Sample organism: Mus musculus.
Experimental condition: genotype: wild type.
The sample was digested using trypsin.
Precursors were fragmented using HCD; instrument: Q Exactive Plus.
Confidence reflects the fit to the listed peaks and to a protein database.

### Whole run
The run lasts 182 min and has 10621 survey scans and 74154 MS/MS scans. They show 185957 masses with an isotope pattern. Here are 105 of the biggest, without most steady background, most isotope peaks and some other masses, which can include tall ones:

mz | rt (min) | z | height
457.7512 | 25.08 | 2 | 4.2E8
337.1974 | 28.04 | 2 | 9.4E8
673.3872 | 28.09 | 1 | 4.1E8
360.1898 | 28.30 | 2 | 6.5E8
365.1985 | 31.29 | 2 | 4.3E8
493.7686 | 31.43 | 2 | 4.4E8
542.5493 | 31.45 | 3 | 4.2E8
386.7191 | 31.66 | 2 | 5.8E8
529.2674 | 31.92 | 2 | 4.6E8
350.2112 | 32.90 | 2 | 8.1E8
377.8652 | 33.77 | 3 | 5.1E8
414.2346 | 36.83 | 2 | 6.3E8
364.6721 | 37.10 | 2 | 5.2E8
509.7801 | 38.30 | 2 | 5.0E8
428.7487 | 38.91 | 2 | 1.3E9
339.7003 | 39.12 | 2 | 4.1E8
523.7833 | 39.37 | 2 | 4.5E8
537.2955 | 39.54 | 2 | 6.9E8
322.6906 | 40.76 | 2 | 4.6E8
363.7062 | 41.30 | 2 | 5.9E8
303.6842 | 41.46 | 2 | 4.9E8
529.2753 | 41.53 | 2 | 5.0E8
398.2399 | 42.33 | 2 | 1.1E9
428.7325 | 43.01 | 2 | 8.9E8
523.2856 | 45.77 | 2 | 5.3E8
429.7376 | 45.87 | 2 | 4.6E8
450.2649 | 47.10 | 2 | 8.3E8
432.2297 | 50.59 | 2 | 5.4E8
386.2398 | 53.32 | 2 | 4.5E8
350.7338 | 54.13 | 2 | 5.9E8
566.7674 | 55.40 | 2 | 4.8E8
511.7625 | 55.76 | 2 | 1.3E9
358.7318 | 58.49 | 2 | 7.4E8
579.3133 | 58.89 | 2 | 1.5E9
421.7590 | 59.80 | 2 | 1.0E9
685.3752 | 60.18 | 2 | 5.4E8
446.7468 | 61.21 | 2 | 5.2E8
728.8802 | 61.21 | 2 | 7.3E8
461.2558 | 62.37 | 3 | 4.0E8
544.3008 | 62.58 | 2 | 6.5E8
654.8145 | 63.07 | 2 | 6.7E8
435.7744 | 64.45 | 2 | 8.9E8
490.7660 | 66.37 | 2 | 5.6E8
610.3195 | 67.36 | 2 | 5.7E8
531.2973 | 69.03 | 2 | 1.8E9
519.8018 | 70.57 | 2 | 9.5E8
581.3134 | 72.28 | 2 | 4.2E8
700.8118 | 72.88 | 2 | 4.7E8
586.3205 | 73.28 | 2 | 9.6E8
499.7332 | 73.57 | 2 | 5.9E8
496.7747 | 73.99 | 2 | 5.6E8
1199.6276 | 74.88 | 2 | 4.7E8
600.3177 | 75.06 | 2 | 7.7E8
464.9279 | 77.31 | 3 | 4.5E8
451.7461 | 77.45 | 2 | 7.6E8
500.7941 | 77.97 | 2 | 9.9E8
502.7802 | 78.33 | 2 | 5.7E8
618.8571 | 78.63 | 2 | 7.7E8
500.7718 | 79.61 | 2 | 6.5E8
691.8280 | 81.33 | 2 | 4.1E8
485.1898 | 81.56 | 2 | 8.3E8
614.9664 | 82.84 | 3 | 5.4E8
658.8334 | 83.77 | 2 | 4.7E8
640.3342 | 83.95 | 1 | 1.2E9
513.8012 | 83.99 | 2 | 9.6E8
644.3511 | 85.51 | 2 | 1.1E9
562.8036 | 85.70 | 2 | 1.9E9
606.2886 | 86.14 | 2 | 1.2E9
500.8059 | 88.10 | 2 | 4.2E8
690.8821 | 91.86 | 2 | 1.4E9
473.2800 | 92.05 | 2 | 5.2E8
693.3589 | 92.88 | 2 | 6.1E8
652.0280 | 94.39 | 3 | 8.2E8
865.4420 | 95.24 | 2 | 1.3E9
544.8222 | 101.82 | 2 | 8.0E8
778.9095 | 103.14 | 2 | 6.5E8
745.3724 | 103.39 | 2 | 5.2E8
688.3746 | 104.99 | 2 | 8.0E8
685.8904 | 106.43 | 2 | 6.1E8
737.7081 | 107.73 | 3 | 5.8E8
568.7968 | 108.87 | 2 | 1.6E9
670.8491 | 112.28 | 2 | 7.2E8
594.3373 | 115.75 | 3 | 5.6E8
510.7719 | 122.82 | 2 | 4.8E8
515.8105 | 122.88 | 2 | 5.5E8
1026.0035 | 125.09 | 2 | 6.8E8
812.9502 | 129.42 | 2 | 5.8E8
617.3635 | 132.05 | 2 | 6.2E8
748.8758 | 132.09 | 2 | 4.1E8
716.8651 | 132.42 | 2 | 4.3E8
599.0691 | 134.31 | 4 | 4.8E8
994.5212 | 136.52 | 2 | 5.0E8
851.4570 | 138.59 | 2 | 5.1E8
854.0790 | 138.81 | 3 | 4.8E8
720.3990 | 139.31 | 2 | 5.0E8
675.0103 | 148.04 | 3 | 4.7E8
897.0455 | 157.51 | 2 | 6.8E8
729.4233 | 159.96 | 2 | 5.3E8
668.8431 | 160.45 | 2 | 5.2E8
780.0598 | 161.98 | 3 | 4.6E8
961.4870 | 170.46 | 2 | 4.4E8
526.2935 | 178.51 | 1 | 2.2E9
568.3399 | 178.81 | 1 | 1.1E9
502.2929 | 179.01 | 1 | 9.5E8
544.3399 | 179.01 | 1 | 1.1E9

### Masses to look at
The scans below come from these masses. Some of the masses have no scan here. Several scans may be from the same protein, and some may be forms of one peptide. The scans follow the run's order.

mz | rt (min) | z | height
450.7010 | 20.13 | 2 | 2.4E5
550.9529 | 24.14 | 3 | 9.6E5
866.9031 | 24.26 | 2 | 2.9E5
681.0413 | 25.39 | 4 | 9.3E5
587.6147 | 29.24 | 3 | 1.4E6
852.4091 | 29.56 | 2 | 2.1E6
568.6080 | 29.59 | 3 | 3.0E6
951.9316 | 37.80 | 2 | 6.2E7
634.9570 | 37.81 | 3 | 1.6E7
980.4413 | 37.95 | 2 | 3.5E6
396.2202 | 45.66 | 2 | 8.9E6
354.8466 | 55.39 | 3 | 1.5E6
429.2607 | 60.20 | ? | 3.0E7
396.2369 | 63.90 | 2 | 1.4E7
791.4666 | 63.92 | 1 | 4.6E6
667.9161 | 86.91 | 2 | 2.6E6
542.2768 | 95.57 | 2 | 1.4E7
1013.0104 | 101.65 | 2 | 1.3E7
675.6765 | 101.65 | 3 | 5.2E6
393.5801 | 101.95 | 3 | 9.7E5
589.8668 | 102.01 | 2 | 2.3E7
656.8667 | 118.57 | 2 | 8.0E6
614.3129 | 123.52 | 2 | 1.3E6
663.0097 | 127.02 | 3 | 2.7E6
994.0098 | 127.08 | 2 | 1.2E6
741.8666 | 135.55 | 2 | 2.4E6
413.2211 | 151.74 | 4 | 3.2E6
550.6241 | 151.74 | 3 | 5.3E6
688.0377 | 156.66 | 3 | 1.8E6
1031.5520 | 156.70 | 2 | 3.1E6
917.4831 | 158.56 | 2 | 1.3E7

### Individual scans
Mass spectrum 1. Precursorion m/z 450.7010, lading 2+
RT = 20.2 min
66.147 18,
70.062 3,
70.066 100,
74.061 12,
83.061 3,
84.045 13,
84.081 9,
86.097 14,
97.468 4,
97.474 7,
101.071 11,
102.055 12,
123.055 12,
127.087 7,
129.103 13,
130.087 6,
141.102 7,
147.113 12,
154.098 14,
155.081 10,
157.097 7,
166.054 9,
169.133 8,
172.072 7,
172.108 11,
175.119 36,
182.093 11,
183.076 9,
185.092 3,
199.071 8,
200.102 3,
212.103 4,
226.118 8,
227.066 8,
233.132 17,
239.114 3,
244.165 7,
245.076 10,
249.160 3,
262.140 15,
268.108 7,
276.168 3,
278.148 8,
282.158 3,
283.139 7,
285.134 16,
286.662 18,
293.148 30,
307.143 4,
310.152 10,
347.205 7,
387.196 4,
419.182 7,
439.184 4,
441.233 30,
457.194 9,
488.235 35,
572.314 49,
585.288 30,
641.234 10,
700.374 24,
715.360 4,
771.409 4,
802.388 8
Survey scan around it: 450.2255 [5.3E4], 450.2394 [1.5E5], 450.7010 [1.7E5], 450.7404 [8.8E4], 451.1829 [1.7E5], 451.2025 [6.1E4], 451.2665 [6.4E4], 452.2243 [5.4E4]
Assignment: EDAPPEDK
Estimated confidence: good
Source protein: Phosphatidate cytidylyltransferase 2 (Cds2, Q99L43)
Fragment ions:
- 70.066: immonium P
- 84.045: immonium E-H2O
- 84.081: immonium K-NH3
- 102.055: a1
- 129.103: y1-H2O
- 130.087: y1-NH3
- 147.113: y1
- 227.066: b2-H2O
- 245.076: b2
- 262.140: y2
- 293.148: y5²⁺
- 439.184: internal PPED
- 488.235: y4
- 585.288: y5
Looks chimeric with: QAGAPQATR, charge 2, m/z 450.24; its peaks: y1 175.119, b2 200.102, y2 276.168, y3 347.205, y5 572.314, y7 700.374, y8 771.409

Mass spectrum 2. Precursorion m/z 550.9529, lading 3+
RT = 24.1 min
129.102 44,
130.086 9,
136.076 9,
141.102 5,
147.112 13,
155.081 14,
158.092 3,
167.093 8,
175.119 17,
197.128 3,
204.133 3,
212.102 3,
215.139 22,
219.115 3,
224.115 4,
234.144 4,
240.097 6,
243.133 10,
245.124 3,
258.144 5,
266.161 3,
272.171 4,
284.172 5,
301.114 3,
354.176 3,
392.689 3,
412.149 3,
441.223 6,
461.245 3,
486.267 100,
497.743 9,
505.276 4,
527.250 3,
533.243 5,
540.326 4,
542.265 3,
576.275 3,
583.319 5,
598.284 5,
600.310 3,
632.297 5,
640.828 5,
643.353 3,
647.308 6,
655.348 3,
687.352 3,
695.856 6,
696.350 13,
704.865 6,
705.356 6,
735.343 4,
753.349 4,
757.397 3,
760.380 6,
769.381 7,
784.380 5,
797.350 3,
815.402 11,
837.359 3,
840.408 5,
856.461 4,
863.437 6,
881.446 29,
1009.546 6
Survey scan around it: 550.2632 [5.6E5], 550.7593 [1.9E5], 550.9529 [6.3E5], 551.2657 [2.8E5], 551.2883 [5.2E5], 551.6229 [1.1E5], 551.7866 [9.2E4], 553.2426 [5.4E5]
Assignment: IEQDGVKPEDK[Carbamidomethyl]AHK
Estimated confidence: fair
Source protein: Neuromodulin (Gap43, P06837), if the peptide is right
Fragment ions:
- 129.102: y1-H2O
- 130.086: y1-NH3
- 147.112: y1
- 215.139: a2
- 243.133: b2
- 266.161: y2-H2O
- 284.172: y2
- 301.114: internal QDG
- 441.223: y7²⁺
- 505.276: y8²⁺
- 540.326: y4
- 583.319: y10²⁺
- 598.284: internal PEDK[Carbamidomethyl]A
- 640.828: y11²⁺
- 655.348: y5
- 695.856: y12-H2O²⁺
- 696.350: y12-NH3²⁺
- 704.865: y12²⁺
- 735.343: internal PEDK[Carbamidomethyl]AH
- 760.380: y13-H2O²⁺
- 769.381: y13²⁺
- 784.380: y6
- 863.437: y7-H2O
- 881.446: y7
- 1009.546: y8

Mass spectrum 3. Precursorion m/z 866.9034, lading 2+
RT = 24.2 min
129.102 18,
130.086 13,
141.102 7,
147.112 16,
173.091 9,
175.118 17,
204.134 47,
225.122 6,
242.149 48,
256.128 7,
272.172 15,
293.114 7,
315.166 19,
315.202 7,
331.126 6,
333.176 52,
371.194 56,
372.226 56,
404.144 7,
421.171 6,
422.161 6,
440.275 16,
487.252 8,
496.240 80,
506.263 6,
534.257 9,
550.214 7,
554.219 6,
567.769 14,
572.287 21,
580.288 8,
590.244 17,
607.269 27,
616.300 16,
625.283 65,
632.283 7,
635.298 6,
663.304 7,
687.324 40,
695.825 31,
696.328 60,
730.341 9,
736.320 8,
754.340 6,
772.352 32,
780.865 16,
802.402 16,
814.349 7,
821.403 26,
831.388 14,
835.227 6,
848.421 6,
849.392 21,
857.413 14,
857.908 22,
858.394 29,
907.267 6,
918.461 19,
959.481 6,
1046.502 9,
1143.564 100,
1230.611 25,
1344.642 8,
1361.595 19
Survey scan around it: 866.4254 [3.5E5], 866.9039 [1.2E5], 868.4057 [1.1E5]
Assignment: ATTDNSPSSK[Carbamidomethyl]AEDGPAK
Estimated confidence: fair
Source protein: Neuromodulin (Gap43, P06837), if the peptide is right
Fragment ions:
- 129.102: y1-H2O
- 130.086: y1-NH3
- 147.112: y1
- 173.091: b2
- 256.128: b3-H2O
- 315.202: y3
- 331.126: internal TDN
- 372.226: y4
- 487.252: y5
- 572.287: y11²⁺
- 590.244: b6
- 616.300: y6
- 687.324: y7
- 730.341: y14²⁺
- 772.352: y15-NH3²⁺
- 780.865: y15²⁺
- 831.388: y16²⁺
- 857.908: prec-H2O²⁺
- 858.394: prec-NH3²⁺
- 959.481: y9
- 1046.502: y10
- 1143.564: y11
- 1230.611: y12
- 1344.642: y13
- 1361.595: b13

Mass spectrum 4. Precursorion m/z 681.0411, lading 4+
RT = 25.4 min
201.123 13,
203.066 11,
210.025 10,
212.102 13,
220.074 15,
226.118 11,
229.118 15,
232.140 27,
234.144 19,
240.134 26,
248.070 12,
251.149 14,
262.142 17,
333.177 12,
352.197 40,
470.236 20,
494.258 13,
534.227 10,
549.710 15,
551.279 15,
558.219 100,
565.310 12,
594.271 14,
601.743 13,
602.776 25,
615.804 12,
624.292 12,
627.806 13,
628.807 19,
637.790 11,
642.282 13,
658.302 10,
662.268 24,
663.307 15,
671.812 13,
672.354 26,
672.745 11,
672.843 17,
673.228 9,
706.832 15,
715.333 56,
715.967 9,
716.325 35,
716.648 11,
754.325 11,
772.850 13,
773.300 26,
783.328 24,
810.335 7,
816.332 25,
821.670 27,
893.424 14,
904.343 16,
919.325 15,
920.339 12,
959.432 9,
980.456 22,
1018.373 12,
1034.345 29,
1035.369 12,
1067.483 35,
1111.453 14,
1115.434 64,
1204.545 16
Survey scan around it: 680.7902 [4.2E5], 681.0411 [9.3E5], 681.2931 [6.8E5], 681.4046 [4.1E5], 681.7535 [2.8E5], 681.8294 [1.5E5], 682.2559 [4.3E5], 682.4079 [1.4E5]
Assignment: GSLDSDNDDEKDPQHSSNATHHADK at M+1
Estimated confidence: good
Source protein: Anion exchange protein (Slc4a4, E9Q8N8)
Fragment ions:
- 240.134: b3-H2O
- 262.142: y2
- 333.177: y3
- 470.236: y4
- 594.271: y11-NH3²⁺
- 602.776: y11²⁺
- 658.302: y12-NH3²⁺
- 706.832: y13-NH3²⁺
- 715.333: y13²⁺
- 715.967: y19³⁺
- 754.325: y20³⁺
- 772.850: y14²⁺
- 783.328: y21³⁺
- 821.670: y22³⁺
- 893.424: y8
- 919.325: b9
- 980.456: y9
- 1067.483: y10
- 1204.545: y11

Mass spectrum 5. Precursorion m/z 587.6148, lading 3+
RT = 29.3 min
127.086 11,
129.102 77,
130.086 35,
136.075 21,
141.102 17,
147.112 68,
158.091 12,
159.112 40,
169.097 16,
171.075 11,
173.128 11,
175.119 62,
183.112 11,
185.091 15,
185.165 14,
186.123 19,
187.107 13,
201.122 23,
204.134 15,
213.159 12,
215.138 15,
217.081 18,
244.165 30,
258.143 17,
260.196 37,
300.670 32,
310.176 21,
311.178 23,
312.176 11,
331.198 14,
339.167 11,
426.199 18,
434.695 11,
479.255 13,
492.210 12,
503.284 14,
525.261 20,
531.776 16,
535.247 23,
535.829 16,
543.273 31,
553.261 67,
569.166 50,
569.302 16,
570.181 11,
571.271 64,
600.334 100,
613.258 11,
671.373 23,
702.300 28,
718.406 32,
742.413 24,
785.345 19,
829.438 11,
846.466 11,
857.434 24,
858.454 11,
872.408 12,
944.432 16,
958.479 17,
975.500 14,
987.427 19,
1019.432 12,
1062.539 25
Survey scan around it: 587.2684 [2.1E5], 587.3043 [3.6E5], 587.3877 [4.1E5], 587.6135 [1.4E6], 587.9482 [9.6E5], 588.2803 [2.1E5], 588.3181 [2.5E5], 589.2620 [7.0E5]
Assignment: [Carbamidomethyl]-KEGDGSATTDAAPATSPK
Estimated confidence: speculative
Close rivals: K[Carbamidomethyl]EGDGSATTDAAPATSPK - speculative
Positional isomers that this scan does not fully resolve.
Source protein: Neuromodulin (Gap43, P06837), if the peptide is right
Fragment ions (top candidate):
- 129.102: y1-H2O
- 130.086: y1-NH3
- 147.112: y1
- 186.123: b1
- 244.165: y2
- 300.670: y6²⁺
- 331.198: y3
- 503.284: y5
- 600.334: y6
- 613.258: b6-H2O
- 671.373: y7
- 702.300: b7
- 742.413: y8
- 785.345: b8-H2O
- 857.434: y9
- 958.479: y10
- 1019.432: b10

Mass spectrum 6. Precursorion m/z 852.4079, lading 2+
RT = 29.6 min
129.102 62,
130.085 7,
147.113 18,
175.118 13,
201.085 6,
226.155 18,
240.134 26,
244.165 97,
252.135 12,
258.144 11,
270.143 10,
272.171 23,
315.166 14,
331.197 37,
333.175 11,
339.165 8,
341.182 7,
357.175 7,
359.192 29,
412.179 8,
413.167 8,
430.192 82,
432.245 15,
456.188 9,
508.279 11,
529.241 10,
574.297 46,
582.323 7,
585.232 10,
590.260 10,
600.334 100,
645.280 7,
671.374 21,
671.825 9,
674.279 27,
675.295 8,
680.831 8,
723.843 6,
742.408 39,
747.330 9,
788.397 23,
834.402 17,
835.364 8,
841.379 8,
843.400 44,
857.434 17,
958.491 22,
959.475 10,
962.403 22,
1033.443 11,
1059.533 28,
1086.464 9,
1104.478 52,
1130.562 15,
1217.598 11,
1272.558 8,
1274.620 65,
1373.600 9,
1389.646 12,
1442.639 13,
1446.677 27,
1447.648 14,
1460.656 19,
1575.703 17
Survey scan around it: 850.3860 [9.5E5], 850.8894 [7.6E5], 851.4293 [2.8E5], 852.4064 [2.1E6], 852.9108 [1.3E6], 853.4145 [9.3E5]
Assignment: KEGDGSATTDAAPATSPK
Estimated confidence: firm
Source protein: Neuromodulin (Gap43, P06837)
Fragment ions:
- 129.102: y1-H2O
- 130.085: y1-NH3
- 147.113: y1
- 226.155: y2-H2O
- 240.134: b2-H2O
- 244.165: y2
- 252.135: internal PAT-H2O
- 258.144: b2
- 270.143: internal PAT
- 315.166: b3
- 331.197: y3
- 341.182: internal APAT
- 357.175: internal PATS
- 412.179: b4-H2O
- 413.167: b4-NH3
- 430.192: b4
- 432.245: y4
- 582.323: y6-H2O
- 600.334: y6
- 645.280: b7
- 671.374: y7
- 723.843: y16²⁺
- 742.408: y8
- 843.400: prec-H2O²⁺
- 857.434: y9
- 958.491: y10
- 962.403: b10
- 1033.443: b11
- 1059.533: y11
- 1086.464: b12-H2O
- 1104.478: b12
- 1130.562: y12
- 1217.598: y13
- 1272.558: b14
- 1274.620: y14
- 1389.646: y15
- 1442.639: b16-H2O
- 1446.677: y16
- 1460.656: b16
- 1575.703: y17

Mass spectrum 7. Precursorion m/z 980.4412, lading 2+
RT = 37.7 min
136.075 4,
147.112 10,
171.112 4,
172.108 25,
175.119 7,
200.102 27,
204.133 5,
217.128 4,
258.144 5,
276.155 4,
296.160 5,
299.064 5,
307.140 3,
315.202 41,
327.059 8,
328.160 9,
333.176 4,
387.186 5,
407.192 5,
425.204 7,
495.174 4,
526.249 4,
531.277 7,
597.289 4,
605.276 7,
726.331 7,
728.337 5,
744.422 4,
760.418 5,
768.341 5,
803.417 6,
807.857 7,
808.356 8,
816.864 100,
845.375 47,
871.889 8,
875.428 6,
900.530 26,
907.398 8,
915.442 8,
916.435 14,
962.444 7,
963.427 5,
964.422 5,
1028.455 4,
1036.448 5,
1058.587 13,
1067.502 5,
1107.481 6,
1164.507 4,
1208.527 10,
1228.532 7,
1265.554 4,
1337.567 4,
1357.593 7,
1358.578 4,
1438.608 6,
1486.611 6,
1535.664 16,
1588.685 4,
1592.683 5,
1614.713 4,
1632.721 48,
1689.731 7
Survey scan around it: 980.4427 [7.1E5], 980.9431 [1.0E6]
Assignment: unidentified

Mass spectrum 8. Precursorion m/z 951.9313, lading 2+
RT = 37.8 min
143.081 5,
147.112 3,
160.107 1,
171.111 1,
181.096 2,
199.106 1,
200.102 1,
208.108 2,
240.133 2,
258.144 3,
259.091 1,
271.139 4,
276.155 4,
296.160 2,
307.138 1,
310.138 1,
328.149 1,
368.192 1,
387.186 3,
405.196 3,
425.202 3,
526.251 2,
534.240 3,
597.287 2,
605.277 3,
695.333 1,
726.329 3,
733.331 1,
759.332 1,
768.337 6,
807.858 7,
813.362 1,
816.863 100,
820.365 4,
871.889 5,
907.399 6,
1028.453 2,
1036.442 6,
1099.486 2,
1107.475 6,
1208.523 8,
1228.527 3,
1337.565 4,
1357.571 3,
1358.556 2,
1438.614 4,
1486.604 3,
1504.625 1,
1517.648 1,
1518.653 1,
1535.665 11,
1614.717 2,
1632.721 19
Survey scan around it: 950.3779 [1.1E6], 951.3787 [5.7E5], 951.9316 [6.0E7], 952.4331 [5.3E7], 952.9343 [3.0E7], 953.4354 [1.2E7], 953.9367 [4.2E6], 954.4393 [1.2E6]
Assignment: AAQPPTETAESSQAEEEK
Estimated confidence: firm
Source protein: Neuromodulin (Gap43, P06837)
Fragment ions:
- 143.081: b2
- 147.112: y1
- 171.111: internal PT-CO
- 181.096: internal PT-H2O
- 199.106: internal PT
- 200.102: internal AQ
- 258.144: y2-H2O
- 259.091: internal EE
- 271.139: b3
- 276.155: y2
- 296.160: internal PPT
- 310.138: internal PTE-H2O
- 328.149: internal PTE
- 368.192: b4
- 387.186: y3-H2O
- 405.196: y3
- 425.202: internal PPTE
- 526.251: internal PPTET
- 534.240: y4
- 597.287: internal PPTETA
- 605.277: y5
- 695.333: b7
- 733.331: y6
- 759.332: y14-H2O²⁺
- 768.337: y14²⁺
- 807.858: y15-H2O²⁺
- 816.863: y15²⁺
- 820.365: y7
- 871.889: y16-H2O²⁺
- 907.399: y8
- 1036.442: y9
- 1107.475: y10
- 1208.523: y11
- 1337.565: y12
- 1438.614: y13
- 1517.648: y14-H2O
- 1518.653: y14-H2O isotope
- 1535.665: y14
- 1614.717: y15-H2O
- 1632.721: y15

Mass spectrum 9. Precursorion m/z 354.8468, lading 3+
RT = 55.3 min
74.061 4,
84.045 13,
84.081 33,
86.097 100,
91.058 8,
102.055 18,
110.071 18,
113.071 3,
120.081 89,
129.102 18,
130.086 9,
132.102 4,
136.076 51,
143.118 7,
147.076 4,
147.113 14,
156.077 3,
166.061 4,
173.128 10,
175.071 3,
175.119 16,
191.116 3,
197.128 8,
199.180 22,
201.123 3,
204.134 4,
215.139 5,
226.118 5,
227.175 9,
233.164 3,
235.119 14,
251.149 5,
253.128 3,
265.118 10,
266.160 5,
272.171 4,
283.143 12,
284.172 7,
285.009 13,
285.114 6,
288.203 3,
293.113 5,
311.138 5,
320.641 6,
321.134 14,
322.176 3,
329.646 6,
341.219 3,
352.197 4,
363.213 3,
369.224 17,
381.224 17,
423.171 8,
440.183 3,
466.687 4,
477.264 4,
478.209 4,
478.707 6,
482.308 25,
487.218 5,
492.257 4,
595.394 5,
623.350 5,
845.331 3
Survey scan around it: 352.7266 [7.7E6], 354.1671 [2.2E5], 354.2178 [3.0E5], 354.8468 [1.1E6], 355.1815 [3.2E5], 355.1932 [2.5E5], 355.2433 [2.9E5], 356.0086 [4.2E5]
Assignment: FYELEPHK
Estimated confidence: tentative
Source protein: Glycogen phosphorylase, muscle form (Pygm, Q9WUB3), if the peptide is right
Fragment ions:
- 74.061: y1²⁺
- 84.045: immonium E-H2O
- 84.081: immonium K-NH3
- 86.097: immonium L/I
- 102.055: immonium E
- 110.071: immonium H
- 120.081: immonium F
- 129.102: y1-H2O
- 130.086: y1-NH3
- 136.076: immonium Y
- 147.113: y1
- 191.116: y3²⁺
- 235.119: internal PH
- 265.118: internal YE-CO
- 266.160: y2-H2O
- 283.143: a2
- 284.172: y2
- 293.113: internal YE
- 311.138: b2
- 363.213: y3-H2O
- 381.224: y3
- 440.183: b3
- 492.257: y4-H2O
- 623.350: y5

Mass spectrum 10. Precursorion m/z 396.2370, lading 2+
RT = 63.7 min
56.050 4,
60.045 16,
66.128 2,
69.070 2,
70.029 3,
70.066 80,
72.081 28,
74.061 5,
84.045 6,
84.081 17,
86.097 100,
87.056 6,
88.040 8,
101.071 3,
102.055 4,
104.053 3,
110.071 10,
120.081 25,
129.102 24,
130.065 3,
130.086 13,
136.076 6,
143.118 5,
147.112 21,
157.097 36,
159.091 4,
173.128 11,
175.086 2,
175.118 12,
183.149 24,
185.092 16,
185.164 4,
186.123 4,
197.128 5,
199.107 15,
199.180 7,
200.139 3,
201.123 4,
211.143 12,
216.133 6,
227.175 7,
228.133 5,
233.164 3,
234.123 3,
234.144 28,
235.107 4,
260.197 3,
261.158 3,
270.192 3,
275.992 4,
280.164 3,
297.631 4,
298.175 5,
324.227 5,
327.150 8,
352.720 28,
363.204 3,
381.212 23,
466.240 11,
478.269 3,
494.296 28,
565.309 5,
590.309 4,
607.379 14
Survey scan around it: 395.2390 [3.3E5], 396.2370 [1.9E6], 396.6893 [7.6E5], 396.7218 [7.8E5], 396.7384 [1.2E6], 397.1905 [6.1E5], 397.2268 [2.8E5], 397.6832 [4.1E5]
Assignment: SPIIFSK
Estimated confidence: firm
Source protein: Oxaloacetate tautomerase Fahd2a, mitochondrial (Fahd2a, Q3TC72)
Fragment ions:
- 60.045: a1
- 70.066: immonium P
- 84.081: immonium K-NH3
- 86.097: immonium L/I
- 120.081: immonium F
- 129.102: y1-H2O
- 130.086: y1-NH3
- 147.112: y1
- 157.097: a2
- 183.149: internal PI-CO
- 185.092: b2
- 199.180: internal II-CO
- 211.143: internal PI
- 216.133: y2-H2O
- 227.175: internal II
- 233.164: internal IF-CO
- 234.144: y2
- 235.107: internal FS
- 261.158: internal IF
- 280.164: b3-H2O
- 298.175: b3
- 324.227: internal PII
- 352.720: y6²⁺
- 363.204: y3-H2O
- 381.212: y3
- 494.296: y4
- 607.379: y5

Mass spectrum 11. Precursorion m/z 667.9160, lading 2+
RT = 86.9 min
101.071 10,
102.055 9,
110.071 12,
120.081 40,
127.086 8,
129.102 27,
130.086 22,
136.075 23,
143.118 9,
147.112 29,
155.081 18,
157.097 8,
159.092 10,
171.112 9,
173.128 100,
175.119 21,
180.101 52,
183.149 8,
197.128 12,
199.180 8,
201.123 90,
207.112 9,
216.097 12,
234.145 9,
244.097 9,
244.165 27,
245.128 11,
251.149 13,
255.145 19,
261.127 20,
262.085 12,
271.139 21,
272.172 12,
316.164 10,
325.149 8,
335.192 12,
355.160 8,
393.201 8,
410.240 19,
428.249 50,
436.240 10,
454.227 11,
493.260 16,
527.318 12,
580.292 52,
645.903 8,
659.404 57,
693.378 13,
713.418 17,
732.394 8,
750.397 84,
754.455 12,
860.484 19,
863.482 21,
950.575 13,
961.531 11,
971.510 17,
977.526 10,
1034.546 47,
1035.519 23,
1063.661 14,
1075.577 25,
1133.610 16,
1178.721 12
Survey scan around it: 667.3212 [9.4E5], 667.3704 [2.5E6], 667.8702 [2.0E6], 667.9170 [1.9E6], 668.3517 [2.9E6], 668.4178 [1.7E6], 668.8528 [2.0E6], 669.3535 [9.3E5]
Assignment: RALATQLPVIPR
Estimated confidence: good
Source protein: Oxaloacetate tautomerase Fahd2a, mitochondrial (Fahd2a, Q3TC72)
Fragment ions:
- 101.071: immonium Q
- 175.119: y1
- 255.145: y2-NH3
- 272.172: y2
- 659.404: prec-NH3²⁺
- 754.455: b7
- 950.575: b9
- 1063.661: b10
- 1178.721: y11
Looks chimeric with: IM[Oxidation]NTFSVVPSPK, charge 2, m/z 668.35; its peaks: y1 147.112, y2 244.165, b2 261.127, y4 428.249, y5 527.318, y7 713.418, y8 860.484, y9 961.531, y10 1075.577

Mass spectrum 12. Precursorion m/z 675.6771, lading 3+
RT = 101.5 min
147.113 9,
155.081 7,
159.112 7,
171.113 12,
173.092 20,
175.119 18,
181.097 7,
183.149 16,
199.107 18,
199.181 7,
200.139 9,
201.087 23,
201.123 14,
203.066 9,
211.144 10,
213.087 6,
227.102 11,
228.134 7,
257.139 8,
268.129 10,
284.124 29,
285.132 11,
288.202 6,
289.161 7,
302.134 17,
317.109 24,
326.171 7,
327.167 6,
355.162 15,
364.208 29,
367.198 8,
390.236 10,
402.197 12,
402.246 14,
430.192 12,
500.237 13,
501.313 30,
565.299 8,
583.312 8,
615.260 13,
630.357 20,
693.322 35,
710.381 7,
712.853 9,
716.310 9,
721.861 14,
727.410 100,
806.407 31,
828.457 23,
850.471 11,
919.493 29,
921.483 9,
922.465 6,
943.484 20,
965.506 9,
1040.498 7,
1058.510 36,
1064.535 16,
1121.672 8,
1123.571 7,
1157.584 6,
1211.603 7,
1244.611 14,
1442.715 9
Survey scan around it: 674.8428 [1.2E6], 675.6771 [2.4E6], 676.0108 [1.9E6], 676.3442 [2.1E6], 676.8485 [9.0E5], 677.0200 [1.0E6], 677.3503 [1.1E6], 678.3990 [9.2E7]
Assignment: AETAPLPTSVDDTPEVLNR
Estimated confidence: firm
Source protein: Phosphatidate cytidylyltransferase 2 (Cds2, Q99L43)
Fragment ions:
- 171.113: internal PT-CO
- 173.092: a2
- 175.119: y1
- 181.097: internal PT-H2O
- 183.149: internal PL-CO
- 199.107: internal PT
- 200.139: internal LN-CO
- 201.087: b2
- 211.144: internal PL
- 227.102: internal PE
- 228.134: internal LN
- 284.124: b3-H2O
- 289.161: y2
- 302.134: b3
- 326.171: internal PEV
- 355.162: b4-H2O
- 364.208: y6²⁺
- 402.246: y3
- 500.237: internal PTSVD
- 501.313: y4
- 565.299: b6-H2O
- 583.312: b6
- 615.260: internal PTSVDD
- 630.357: y5
- 710.381: y6-NH3
- 712.853: y13-H2O²⁺
- 721.861: y13²⁺
- 727.410: y6
- 828.457: y7
- 943.484: y8
- 1040.498: y9-H2O
- 1058.510: y9
- 1064.535: b11-H2O
- 1157.584: y10
- 1244.611: y11
- 1442.715: y13

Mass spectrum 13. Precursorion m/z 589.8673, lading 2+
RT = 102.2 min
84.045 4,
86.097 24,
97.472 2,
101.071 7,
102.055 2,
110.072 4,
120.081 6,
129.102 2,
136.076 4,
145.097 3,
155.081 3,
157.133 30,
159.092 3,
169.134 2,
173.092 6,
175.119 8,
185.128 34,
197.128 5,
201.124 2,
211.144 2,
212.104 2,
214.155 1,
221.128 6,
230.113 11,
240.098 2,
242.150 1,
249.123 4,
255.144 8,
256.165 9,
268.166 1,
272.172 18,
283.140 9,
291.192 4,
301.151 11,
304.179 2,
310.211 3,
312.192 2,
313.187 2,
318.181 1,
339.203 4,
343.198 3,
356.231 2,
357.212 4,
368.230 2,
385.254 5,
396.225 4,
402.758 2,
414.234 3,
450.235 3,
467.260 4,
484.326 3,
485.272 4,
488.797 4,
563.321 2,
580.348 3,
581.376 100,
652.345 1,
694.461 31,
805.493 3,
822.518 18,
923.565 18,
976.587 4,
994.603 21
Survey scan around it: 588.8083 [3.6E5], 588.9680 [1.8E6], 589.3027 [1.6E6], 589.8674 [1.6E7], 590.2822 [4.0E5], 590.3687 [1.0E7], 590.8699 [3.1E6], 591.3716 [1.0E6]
Assignment: ALATQLPVIPR
Estimated confidence: firm
Source protein: Oxaloacetate tautomerase Fahd2a, mitochondrial (Fahd2a, Q3TC72)
Fragment ions:
- 84.045: immonium Q-NH3
- 86.097: immonium L/I
- 101.071: immonium Q
- 145.097: internal AT-CO
- 155.081: internal AT-H2O
- 157.133: a2
- 169.134: internal PV-CO
- 173.092: internal AT
- 175.119: y1
- 185.128: b2
- 197.128: internal PV
- 211.144: internal LP
- 212.104: internal TQ-H2O
- 214.155: internal QL-CO
- 230.113: internal TQ
- 242.150: internal QL
- 255.144: y2-NH3
- 256.165: b3
- 272.172: y2
- 283.140: internal ATQ-H2O
- 291.192: y5²⁺
- 301.151: internal ATQ
- 310.211: internal LPV
- 339.203: b4-H2O
- 343.198: internal TQL
- 357.212: b4
- 368.230: y3-NH3
- 385.254: y3
- 414.234: internal LATQ
- 467.260: b5-H2O
- 484.326: y4
- 485.272: b5
- 488.797: y9-H2O²⁺
- 580.348: b6-H2O
- 581.376: y5
- 694.461: y6
- 805.493: y7-NH3
- 822.518: y7
- 923.565: y8
- 976.587: y9-H2O
- 994.603: y9

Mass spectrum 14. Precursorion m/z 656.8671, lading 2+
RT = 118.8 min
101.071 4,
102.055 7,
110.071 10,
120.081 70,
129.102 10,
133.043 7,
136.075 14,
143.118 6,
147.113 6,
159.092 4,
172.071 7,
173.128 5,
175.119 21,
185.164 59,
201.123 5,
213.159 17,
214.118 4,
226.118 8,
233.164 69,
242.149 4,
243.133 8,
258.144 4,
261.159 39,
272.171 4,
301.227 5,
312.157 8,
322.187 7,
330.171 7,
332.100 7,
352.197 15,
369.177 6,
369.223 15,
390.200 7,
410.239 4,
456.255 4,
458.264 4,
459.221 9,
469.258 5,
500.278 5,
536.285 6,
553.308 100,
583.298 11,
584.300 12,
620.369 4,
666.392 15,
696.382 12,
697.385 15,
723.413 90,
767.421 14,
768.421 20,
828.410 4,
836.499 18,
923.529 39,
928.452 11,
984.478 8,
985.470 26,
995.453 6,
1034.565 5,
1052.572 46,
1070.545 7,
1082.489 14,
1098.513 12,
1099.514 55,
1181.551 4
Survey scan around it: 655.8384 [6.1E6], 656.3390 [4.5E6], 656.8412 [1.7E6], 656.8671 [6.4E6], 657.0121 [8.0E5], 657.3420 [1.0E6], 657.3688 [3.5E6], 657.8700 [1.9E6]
Assignment: FLESLGLPSPPR
Estimated confidence: firm
Source protein: Anion exchange protein (Slc4a4, E9Q8N8)
Fragment ions:
- 102.055: immonium E
- 120.081: immonium F
- 173.128: internal SL-CO
- 175.119: y1
- 201.123: internal SL
- 233.164: a2
- 243.133: internal LE
- 258.144: internal SLG
- 261.159: b2
- 272.171: y2
- 352.197: y3-NH3
- 369.223: y3
- 390.200: b3
- 410.239: y8-NH3²⁺
- 456.255: y4
- 459.221: b4-H2O
- 536.285: y5-NH3
- 553.308: y5
- 666.392: y6
- 723.413: y7
- 836.499: y8
- 923.529: y9
- 1034.565: y10-H2O
- 1052.572: y10

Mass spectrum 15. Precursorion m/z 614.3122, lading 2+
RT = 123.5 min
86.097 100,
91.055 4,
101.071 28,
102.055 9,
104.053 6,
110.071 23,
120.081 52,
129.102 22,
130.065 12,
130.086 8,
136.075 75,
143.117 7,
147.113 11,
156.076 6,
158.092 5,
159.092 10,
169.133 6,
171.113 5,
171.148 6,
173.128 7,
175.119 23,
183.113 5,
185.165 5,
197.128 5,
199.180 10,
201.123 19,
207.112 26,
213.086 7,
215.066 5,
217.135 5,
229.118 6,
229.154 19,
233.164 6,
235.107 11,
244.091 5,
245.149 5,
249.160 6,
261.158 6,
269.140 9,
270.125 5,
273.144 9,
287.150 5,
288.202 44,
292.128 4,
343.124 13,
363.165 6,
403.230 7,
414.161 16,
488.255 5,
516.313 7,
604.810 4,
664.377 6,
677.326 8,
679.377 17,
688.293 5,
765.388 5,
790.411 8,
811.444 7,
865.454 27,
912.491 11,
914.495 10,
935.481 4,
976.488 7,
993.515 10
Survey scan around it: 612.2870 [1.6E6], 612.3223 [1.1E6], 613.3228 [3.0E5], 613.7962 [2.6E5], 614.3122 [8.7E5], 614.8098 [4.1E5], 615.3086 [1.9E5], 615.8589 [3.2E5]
Assignment: AYQWYLDLR
Estimated confidence: firm
Source protein: Asparaginyl-tRNA synthetase (Nars2, Q8BGV0)
Fragment ions:
- 86.097: immonium L/I
- 101.071: immonium Q
- 136.075: immonium Y
- 158.092: y1-NH3
- 159.092: immonium W
- 175.119: y1
- 201.123: internal LD-CO
- 207.112: a2
- 229.118: internal LD
- 235.107: b2
- 288.202: y2
- 292.128: internal YQ
- 363.165: b3
- 403.230: y3
- 488.255: y7-H2O²⁺
- 516.313: y4
- 679.377: y5
- 865.454: y6
- 976.488: y7-NH3
- 993.515: y7

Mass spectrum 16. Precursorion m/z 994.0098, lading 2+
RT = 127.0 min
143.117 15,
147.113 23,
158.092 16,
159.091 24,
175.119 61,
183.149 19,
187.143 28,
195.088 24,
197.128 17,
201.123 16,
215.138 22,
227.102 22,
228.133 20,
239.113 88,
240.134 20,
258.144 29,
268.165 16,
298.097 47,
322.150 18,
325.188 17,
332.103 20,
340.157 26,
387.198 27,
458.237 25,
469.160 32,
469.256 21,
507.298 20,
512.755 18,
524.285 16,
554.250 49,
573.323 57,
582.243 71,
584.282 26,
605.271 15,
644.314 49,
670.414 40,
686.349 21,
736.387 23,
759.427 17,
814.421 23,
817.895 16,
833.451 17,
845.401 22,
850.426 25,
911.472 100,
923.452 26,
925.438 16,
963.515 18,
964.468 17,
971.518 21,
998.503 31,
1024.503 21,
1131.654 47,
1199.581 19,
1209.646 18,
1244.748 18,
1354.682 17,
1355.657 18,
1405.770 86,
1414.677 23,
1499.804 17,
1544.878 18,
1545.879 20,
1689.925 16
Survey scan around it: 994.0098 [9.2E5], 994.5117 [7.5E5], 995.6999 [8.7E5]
Assignment: HC[Carbamidomethyl]GNIPVFVINYPSELK
Estimated confidence: firm
Source protein: Asparaginyl-tRNA synthetase (Nars2, Q8BGV0)
Fragment ions:
- 147.113: y1
- 298.097: b2
- 325.188: internal NIP
- 332.103: internal C[Carbamidomethyl]GN
- 469.160: b4
- 512.755: b9²⁺
- 554.250: a5
- 573.323: y5
- 582.243: b5
- 736.387: y6
- 850.426: y7
- 925.438: b8
- 963.515: y8
- 1024.503: b9
- 1209.646: y10
- 1405.770: y12
- 1689.925: y15

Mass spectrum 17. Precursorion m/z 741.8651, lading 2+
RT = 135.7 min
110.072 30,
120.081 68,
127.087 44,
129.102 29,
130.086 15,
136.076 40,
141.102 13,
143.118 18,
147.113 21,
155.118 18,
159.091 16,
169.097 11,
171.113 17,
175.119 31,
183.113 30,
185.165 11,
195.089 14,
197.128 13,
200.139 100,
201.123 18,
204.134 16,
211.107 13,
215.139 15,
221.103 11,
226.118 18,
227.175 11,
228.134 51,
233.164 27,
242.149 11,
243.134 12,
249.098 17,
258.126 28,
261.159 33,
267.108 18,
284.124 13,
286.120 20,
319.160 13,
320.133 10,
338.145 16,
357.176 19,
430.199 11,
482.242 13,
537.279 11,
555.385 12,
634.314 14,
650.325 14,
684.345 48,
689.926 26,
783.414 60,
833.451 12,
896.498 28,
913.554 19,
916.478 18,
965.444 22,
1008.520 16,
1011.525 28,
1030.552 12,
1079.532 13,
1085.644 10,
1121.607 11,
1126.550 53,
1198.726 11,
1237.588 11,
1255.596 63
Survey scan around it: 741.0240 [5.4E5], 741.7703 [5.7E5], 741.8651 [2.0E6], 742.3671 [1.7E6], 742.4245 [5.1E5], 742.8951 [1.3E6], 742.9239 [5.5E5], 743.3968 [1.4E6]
Assignment: NLEDDIVFNTFR
Estimated confidence: firm
Source protein: Pro-MCH (Pmch, P56942)
Fragment ions:
- 120.081: immonium F
- 175.119: y1
- 200.139: a2
- 211.107: b2-NH3
- 228.134: b2
- 357.176: b3
- 537.279: y4
- 684.345: y5
- 783.414: y6
- 896.498: y7
- 1011.525: y8
- 1126.550: y9
- 1237.588: y10-H2O
- 1255.596: y10

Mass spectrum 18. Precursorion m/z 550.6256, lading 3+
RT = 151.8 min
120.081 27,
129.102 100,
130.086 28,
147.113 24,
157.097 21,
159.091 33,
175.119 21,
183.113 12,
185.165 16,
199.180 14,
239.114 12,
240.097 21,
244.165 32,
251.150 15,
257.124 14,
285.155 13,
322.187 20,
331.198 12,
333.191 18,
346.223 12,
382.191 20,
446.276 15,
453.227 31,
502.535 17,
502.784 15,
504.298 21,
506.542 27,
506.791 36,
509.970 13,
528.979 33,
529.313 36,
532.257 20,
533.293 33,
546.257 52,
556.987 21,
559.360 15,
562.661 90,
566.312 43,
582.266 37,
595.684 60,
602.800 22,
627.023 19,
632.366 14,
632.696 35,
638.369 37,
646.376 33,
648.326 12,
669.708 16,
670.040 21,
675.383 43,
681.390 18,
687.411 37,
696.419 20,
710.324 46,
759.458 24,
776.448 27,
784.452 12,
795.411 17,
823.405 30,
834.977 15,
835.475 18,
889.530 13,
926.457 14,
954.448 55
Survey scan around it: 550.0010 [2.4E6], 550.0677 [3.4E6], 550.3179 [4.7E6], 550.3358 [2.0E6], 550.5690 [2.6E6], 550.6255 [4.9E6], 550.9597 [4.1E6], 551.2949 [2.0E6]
Assignment: FRYDQLMHLLWK
Estimated confidence: firm
Source protein: NADH-ubiquinone oxidoreductase chain 1 (Mtnd1, P03888)
Fragment ions:
- 120.081: immonium F
- 129.102: y1-H2O
- 130.086: y1-NH3
- 147.113: y1
- 159.091: immonium W
- 333.191: y2
- 382.191: internal LMH
- 446.276: y3
- 546.257: b8²⁺
- 559.360: y4
- 582.266: b4
- 602.800: b9²⁺
- 696.419: y5
- 710.324: b5
- 795.411: a6
- 823.405: b6
- 926.457: a7
- 954.448: b7

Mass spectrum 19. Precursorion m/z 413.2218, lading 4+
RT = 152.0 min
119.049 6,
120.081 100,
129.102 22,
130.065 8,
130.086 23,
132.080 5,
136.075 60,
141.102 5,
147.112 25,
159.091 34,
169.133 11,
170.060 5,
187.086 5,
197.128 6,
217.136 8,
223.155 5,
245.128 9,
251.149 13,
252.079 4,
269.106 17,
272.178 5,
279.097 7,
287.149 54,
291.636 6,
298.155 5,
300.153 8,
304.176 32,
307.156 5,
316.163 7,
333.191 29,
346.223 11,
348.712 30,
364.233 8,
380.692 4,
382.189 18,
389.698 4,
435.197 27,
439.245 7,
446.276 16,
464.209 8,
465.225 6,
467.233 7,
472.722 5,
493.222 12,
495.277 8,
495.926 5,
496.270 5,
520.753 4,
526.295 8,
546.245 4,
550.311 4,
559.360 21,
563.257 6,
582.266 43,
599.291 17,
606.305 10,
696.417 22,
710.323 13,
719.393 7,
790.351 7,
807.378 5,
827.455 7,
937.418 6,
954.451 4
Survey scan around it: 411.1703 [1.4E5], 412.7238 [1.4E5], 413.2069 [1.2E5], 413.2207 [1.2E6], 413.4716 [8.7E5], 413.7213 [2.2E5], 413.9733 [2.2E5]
The same neutral mass as scan 18, at another charge and at about the same time. The peaks in common include that scan's b4, b5, b7, y1, y2, y3, y4 and y5.
Assignment: FRYDQLMHLLWK
Estimated confidence: firm
Source protein: NADH-ubiquinone oxidoreductase chain 1 (Mtnd1, P03888)
Fragment ions:
- 120.081: immonium F
- 129.102: y1-H2O
- 130.086: y1-NH3
- 136.075: immonium Y
- 147.112: y1
- 159.091: immonium W
- 223.155: internal HL-CO
- 251.149: internal HL
- 269.106: internal MH
- 279.097: internal YD
- 287.149: b2-NH3
- 291.636: b4²⁺
- 304.176: b2
- 316.163: y2-NH3
- 333.191: y2
- 348.712: y5²⁺
- 364.233: internal HLL
- 382.189: internal LMH
- 435.197: internal RYD
- 439.245: a3
- 446.276: y3
- 495.277: internal LMHL
- 526.295: y8-NH3²⁺
- 550.311: internal HLLW
- 559.360: y4
- 563.257: internal RYDQ
- 582.266: b4
- 696.417: y5
- 710.323: b5
- 827.455: y6
- 937.418: b7-NH3
- 954.451: b7

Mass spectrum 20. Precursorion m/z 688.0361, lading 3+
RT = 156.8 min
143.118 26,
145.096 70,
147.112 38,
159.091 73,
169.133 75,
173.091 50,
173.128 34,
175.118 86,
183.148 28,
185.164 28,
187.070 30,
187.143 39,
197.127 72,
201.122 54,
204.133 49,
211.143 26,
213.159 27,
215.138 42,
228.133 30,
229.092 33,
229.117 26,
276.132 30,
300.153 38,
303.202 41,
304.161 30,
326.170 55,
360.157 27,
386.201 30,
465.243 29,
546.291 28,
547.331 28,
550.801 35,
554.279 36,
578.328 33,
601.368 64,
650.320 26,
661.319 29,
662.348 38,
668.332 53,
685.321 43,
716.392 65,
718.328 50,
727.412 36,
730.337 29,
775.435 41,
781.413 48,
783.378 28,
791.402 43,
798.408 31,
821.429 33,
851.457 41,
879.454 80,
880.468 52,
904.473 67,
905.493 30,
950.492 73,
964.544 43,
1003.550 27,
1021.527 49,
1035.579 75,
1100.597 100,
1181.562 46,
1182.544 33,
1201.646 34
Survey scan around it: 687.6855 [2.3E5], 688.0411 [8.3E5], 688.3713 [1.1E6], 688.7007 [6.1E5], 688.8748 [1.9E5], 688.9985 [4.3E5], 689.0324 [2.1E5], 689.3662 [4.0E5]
Assignment: TAGGVFQSITPVEIDMIVGK
Estimated confidence: firm
Source protein: Profilin-2 (Pfn2, Q9JJV2)
Fragment ions:
- 145.096: a2
- 147.112: y1
- 173.091: b2
- 204.133: y2
- 303.202: y3
- 326.170: internal PVE
- 360.157: internal IDM
- 386.201: b5
- 547.331: y5
- 550.801: y10²⁺
- 554.279: internal PVEID
- 661.319: b7
- 662.348: y6
- 685.321: internal PVEIDM
- 775.435: y7
- 904.473: y8
- 1003.550: y9
- 1100.597: y10
- 1201.646: y11

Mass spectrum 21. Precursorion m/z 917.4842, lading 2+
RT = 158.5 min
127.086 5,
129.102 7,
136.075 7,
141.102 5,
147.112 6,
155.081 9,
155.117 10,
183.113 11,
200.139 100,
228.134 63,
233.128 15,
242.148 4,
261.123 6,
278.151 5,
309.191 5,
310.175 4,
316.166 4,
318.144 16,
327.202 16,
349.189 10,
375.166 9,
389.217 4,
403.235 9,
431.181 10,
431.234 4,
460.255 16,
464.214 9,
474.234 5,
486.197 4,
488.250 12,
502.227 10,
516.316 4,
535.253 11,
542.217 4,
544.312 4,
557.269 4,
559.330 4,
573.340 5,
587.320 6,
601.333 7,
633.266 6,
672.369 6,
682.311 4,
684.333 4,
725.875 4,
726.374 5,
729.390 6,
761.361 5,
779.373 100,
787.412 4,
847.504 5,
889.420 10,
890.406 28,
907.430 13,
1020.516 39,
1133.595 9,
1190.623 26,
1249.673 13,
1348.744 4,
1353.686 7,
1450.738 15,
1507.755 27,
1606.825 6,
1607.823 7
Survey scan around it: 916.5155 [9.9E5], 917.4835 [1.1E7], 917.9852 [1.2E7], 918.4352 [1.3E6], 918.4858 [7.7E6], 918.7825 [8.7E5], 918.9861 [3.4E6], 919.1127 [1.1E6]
Assignment: NIVGPYGILQPFADAMK
Estimated confidence: firm
Source protein: NADH-ubiquinone oxidoreductase chain 1 (Mtnd1, P03888)
Fragment ions:
- 127.086: internal GP-CO
- 129.102: y1-H2O
- 136.075: immonium Y
- 147.112: y1
- 155.081: internal GP
- 200.139: a2
- 228.134: b2
- 242.148: internal LQ
- 261.123: y2-NH3
- 278.151: y2
- 309.191: b3-H2O
- 310.175: b3-NH3
- 316.166: internal PFA
- 318.144: internal GPY
- 327.202: b3
- 349.189: y3
- 375.166: internal GPYG
- 464.214: y4
- 502.227: internal PFADA
- 535.253: y5
- 544.312: internal PYGIL
- 633.266: internal PFADAM
- 672.369: internal PYGILQ
- 684.333: b7-NH3
- 725.875: y13²⁺
- 726.374: y13²⁺ isotope
- 761.361: y7-H2O
- 779.373: y7
- 889.420: y8-H2O
- 890.406: y8-NH3
- 907.430: y8
- 1020.516: y9
- 1133.595: y10
- 1190.623: y11
- 1353.686: y12
- 1450.738: y13
- 1507.755: y14
- 1606.825: y15
- 1607.823: y15 isotope

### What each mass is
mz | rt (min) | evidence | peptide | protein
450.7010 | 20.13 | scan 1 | EDAPPEDK | Cds2
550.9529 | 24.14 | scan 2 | IEQDGVKPEDK[Carbamidomethyl]AHK (uncertain) | Gap43, if the peptide is right
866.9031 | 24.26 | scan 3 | ATTDNSPSSK[Carbamidomethyl]AEDGPAK (uncertain) | Gap43, if the peptide is right
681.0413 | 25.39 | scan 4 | GSLDSDNDDEKDPQHSSNATHHADK at M+1 | Slc4a4
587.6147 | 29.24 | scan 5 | [Carbamidomethyl]-KEGDGSATTDAAPATSPK (only a guess) | Gap43, if the peptide is right
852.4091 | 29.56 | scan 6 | KEGDGSATTDAAPATSPK | Gap43
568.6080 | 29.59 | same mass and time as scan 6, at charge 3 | KEGDGSATTDAAPATSPK | Gap43
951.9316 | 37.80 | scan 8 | AAQPPTETAESSQAEEEK | Gap43
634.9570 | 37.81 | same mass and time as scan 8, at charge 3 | AAQPPTETAESSQAEEEK | Gap43
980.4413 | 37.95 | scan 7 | no label | -
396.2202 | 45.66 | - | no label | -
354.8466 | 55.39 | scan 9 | FYELEPHK (uncertain) | Pygm, if the peptide is right
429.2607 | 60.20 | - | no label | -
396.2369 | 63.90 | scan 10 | SPIIFSK | Fahd2a
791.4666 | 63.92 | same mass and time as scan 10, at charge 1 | SPIIFSK | Fahd2a
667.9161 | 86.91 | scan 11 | RALATQLPVIPR | Fahd2a
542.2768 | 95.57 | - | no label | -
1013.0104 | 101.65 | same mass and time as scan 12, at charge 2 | AETAPLPTSVDDTPEVLNR | Cds2
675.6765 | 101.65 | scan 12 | AETAPLPTSVDDTPEVLNR | Cds2
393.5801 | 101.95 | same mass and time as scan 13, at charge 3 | ALATQLPVIPR | Fahd2a
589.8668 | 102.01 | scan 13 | ALATQLPVIPR | Fahd2a
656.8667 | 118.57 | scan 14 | FLESLGLPSPPR | Slc4a4
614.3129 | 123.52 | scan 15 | AYQWYLDLR | Nars2
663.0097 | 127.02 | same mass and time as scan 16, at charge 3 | HC[Carbamidomethyl]GNIPVFVINYPSELK | Nars2
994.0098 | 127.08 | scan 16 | HC[Carbamidomethyl]GNIPVFVINYPSELK | Nars2
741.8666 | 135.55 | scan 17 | NLEDDIVFNTFR | Pmch
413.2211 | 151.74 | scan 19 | FRYDQLMHLLWK | Mtnd1
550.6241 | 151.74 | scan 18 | FRYDQLMHLLWK | Mtnd1
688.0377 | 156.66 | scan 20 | TAGGVFQSITPVEIDMIVGK | Pfn2
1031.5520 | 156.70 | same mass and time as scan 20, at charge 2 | TAGGVFQSITPVEIDMIVGK | Pfn2
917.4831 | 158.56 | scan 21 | NIVGPYGILQPFADAMK | Mtnd1

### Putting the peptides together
- Scans 1 and 12: 2 peptides of Phosphatidate cytidylyltransferase 2 (Cds2, Q99L43). These scans cover residues 11-18 and 38-56 of its 444 residues.
- Scans 4 and 14: 2 peptides of Anion exchange protein (Slc4a4, E9Q8N8). These scans cover residues 1025-1049 and 1052-1063 of its 1094 residues.
- Scans 6 and 8: 2 peptides of Neuromodulin (Gap43, P06837). These scans cover residues 81-98 and 182-199 of its 227 residues. Scans 2, 3 and 5 may belong here too.
- Scans 10, 11 and 13: 3 peptides of Oxaloacetate tautomerase Fahd2a, mitochondrial (Fahd2a, Q3TC72). These scans cover residues 82-93 and 129-135 of its 313 residues.
- Scans 15 and 16: 2 peptides of Asparaginyl-tRNA synthetase (Nars2, Q8BGV0). These scans cover residues 358-374 and 427-435 of its 477 residues.
- Scans 18, 19 and 21: 2 peptides of NADH-ubiquinone oxidoreductase chain 1 (Mtnd1, P03888). These scans cover residues 38-54 and 280-291 of its 318 residues.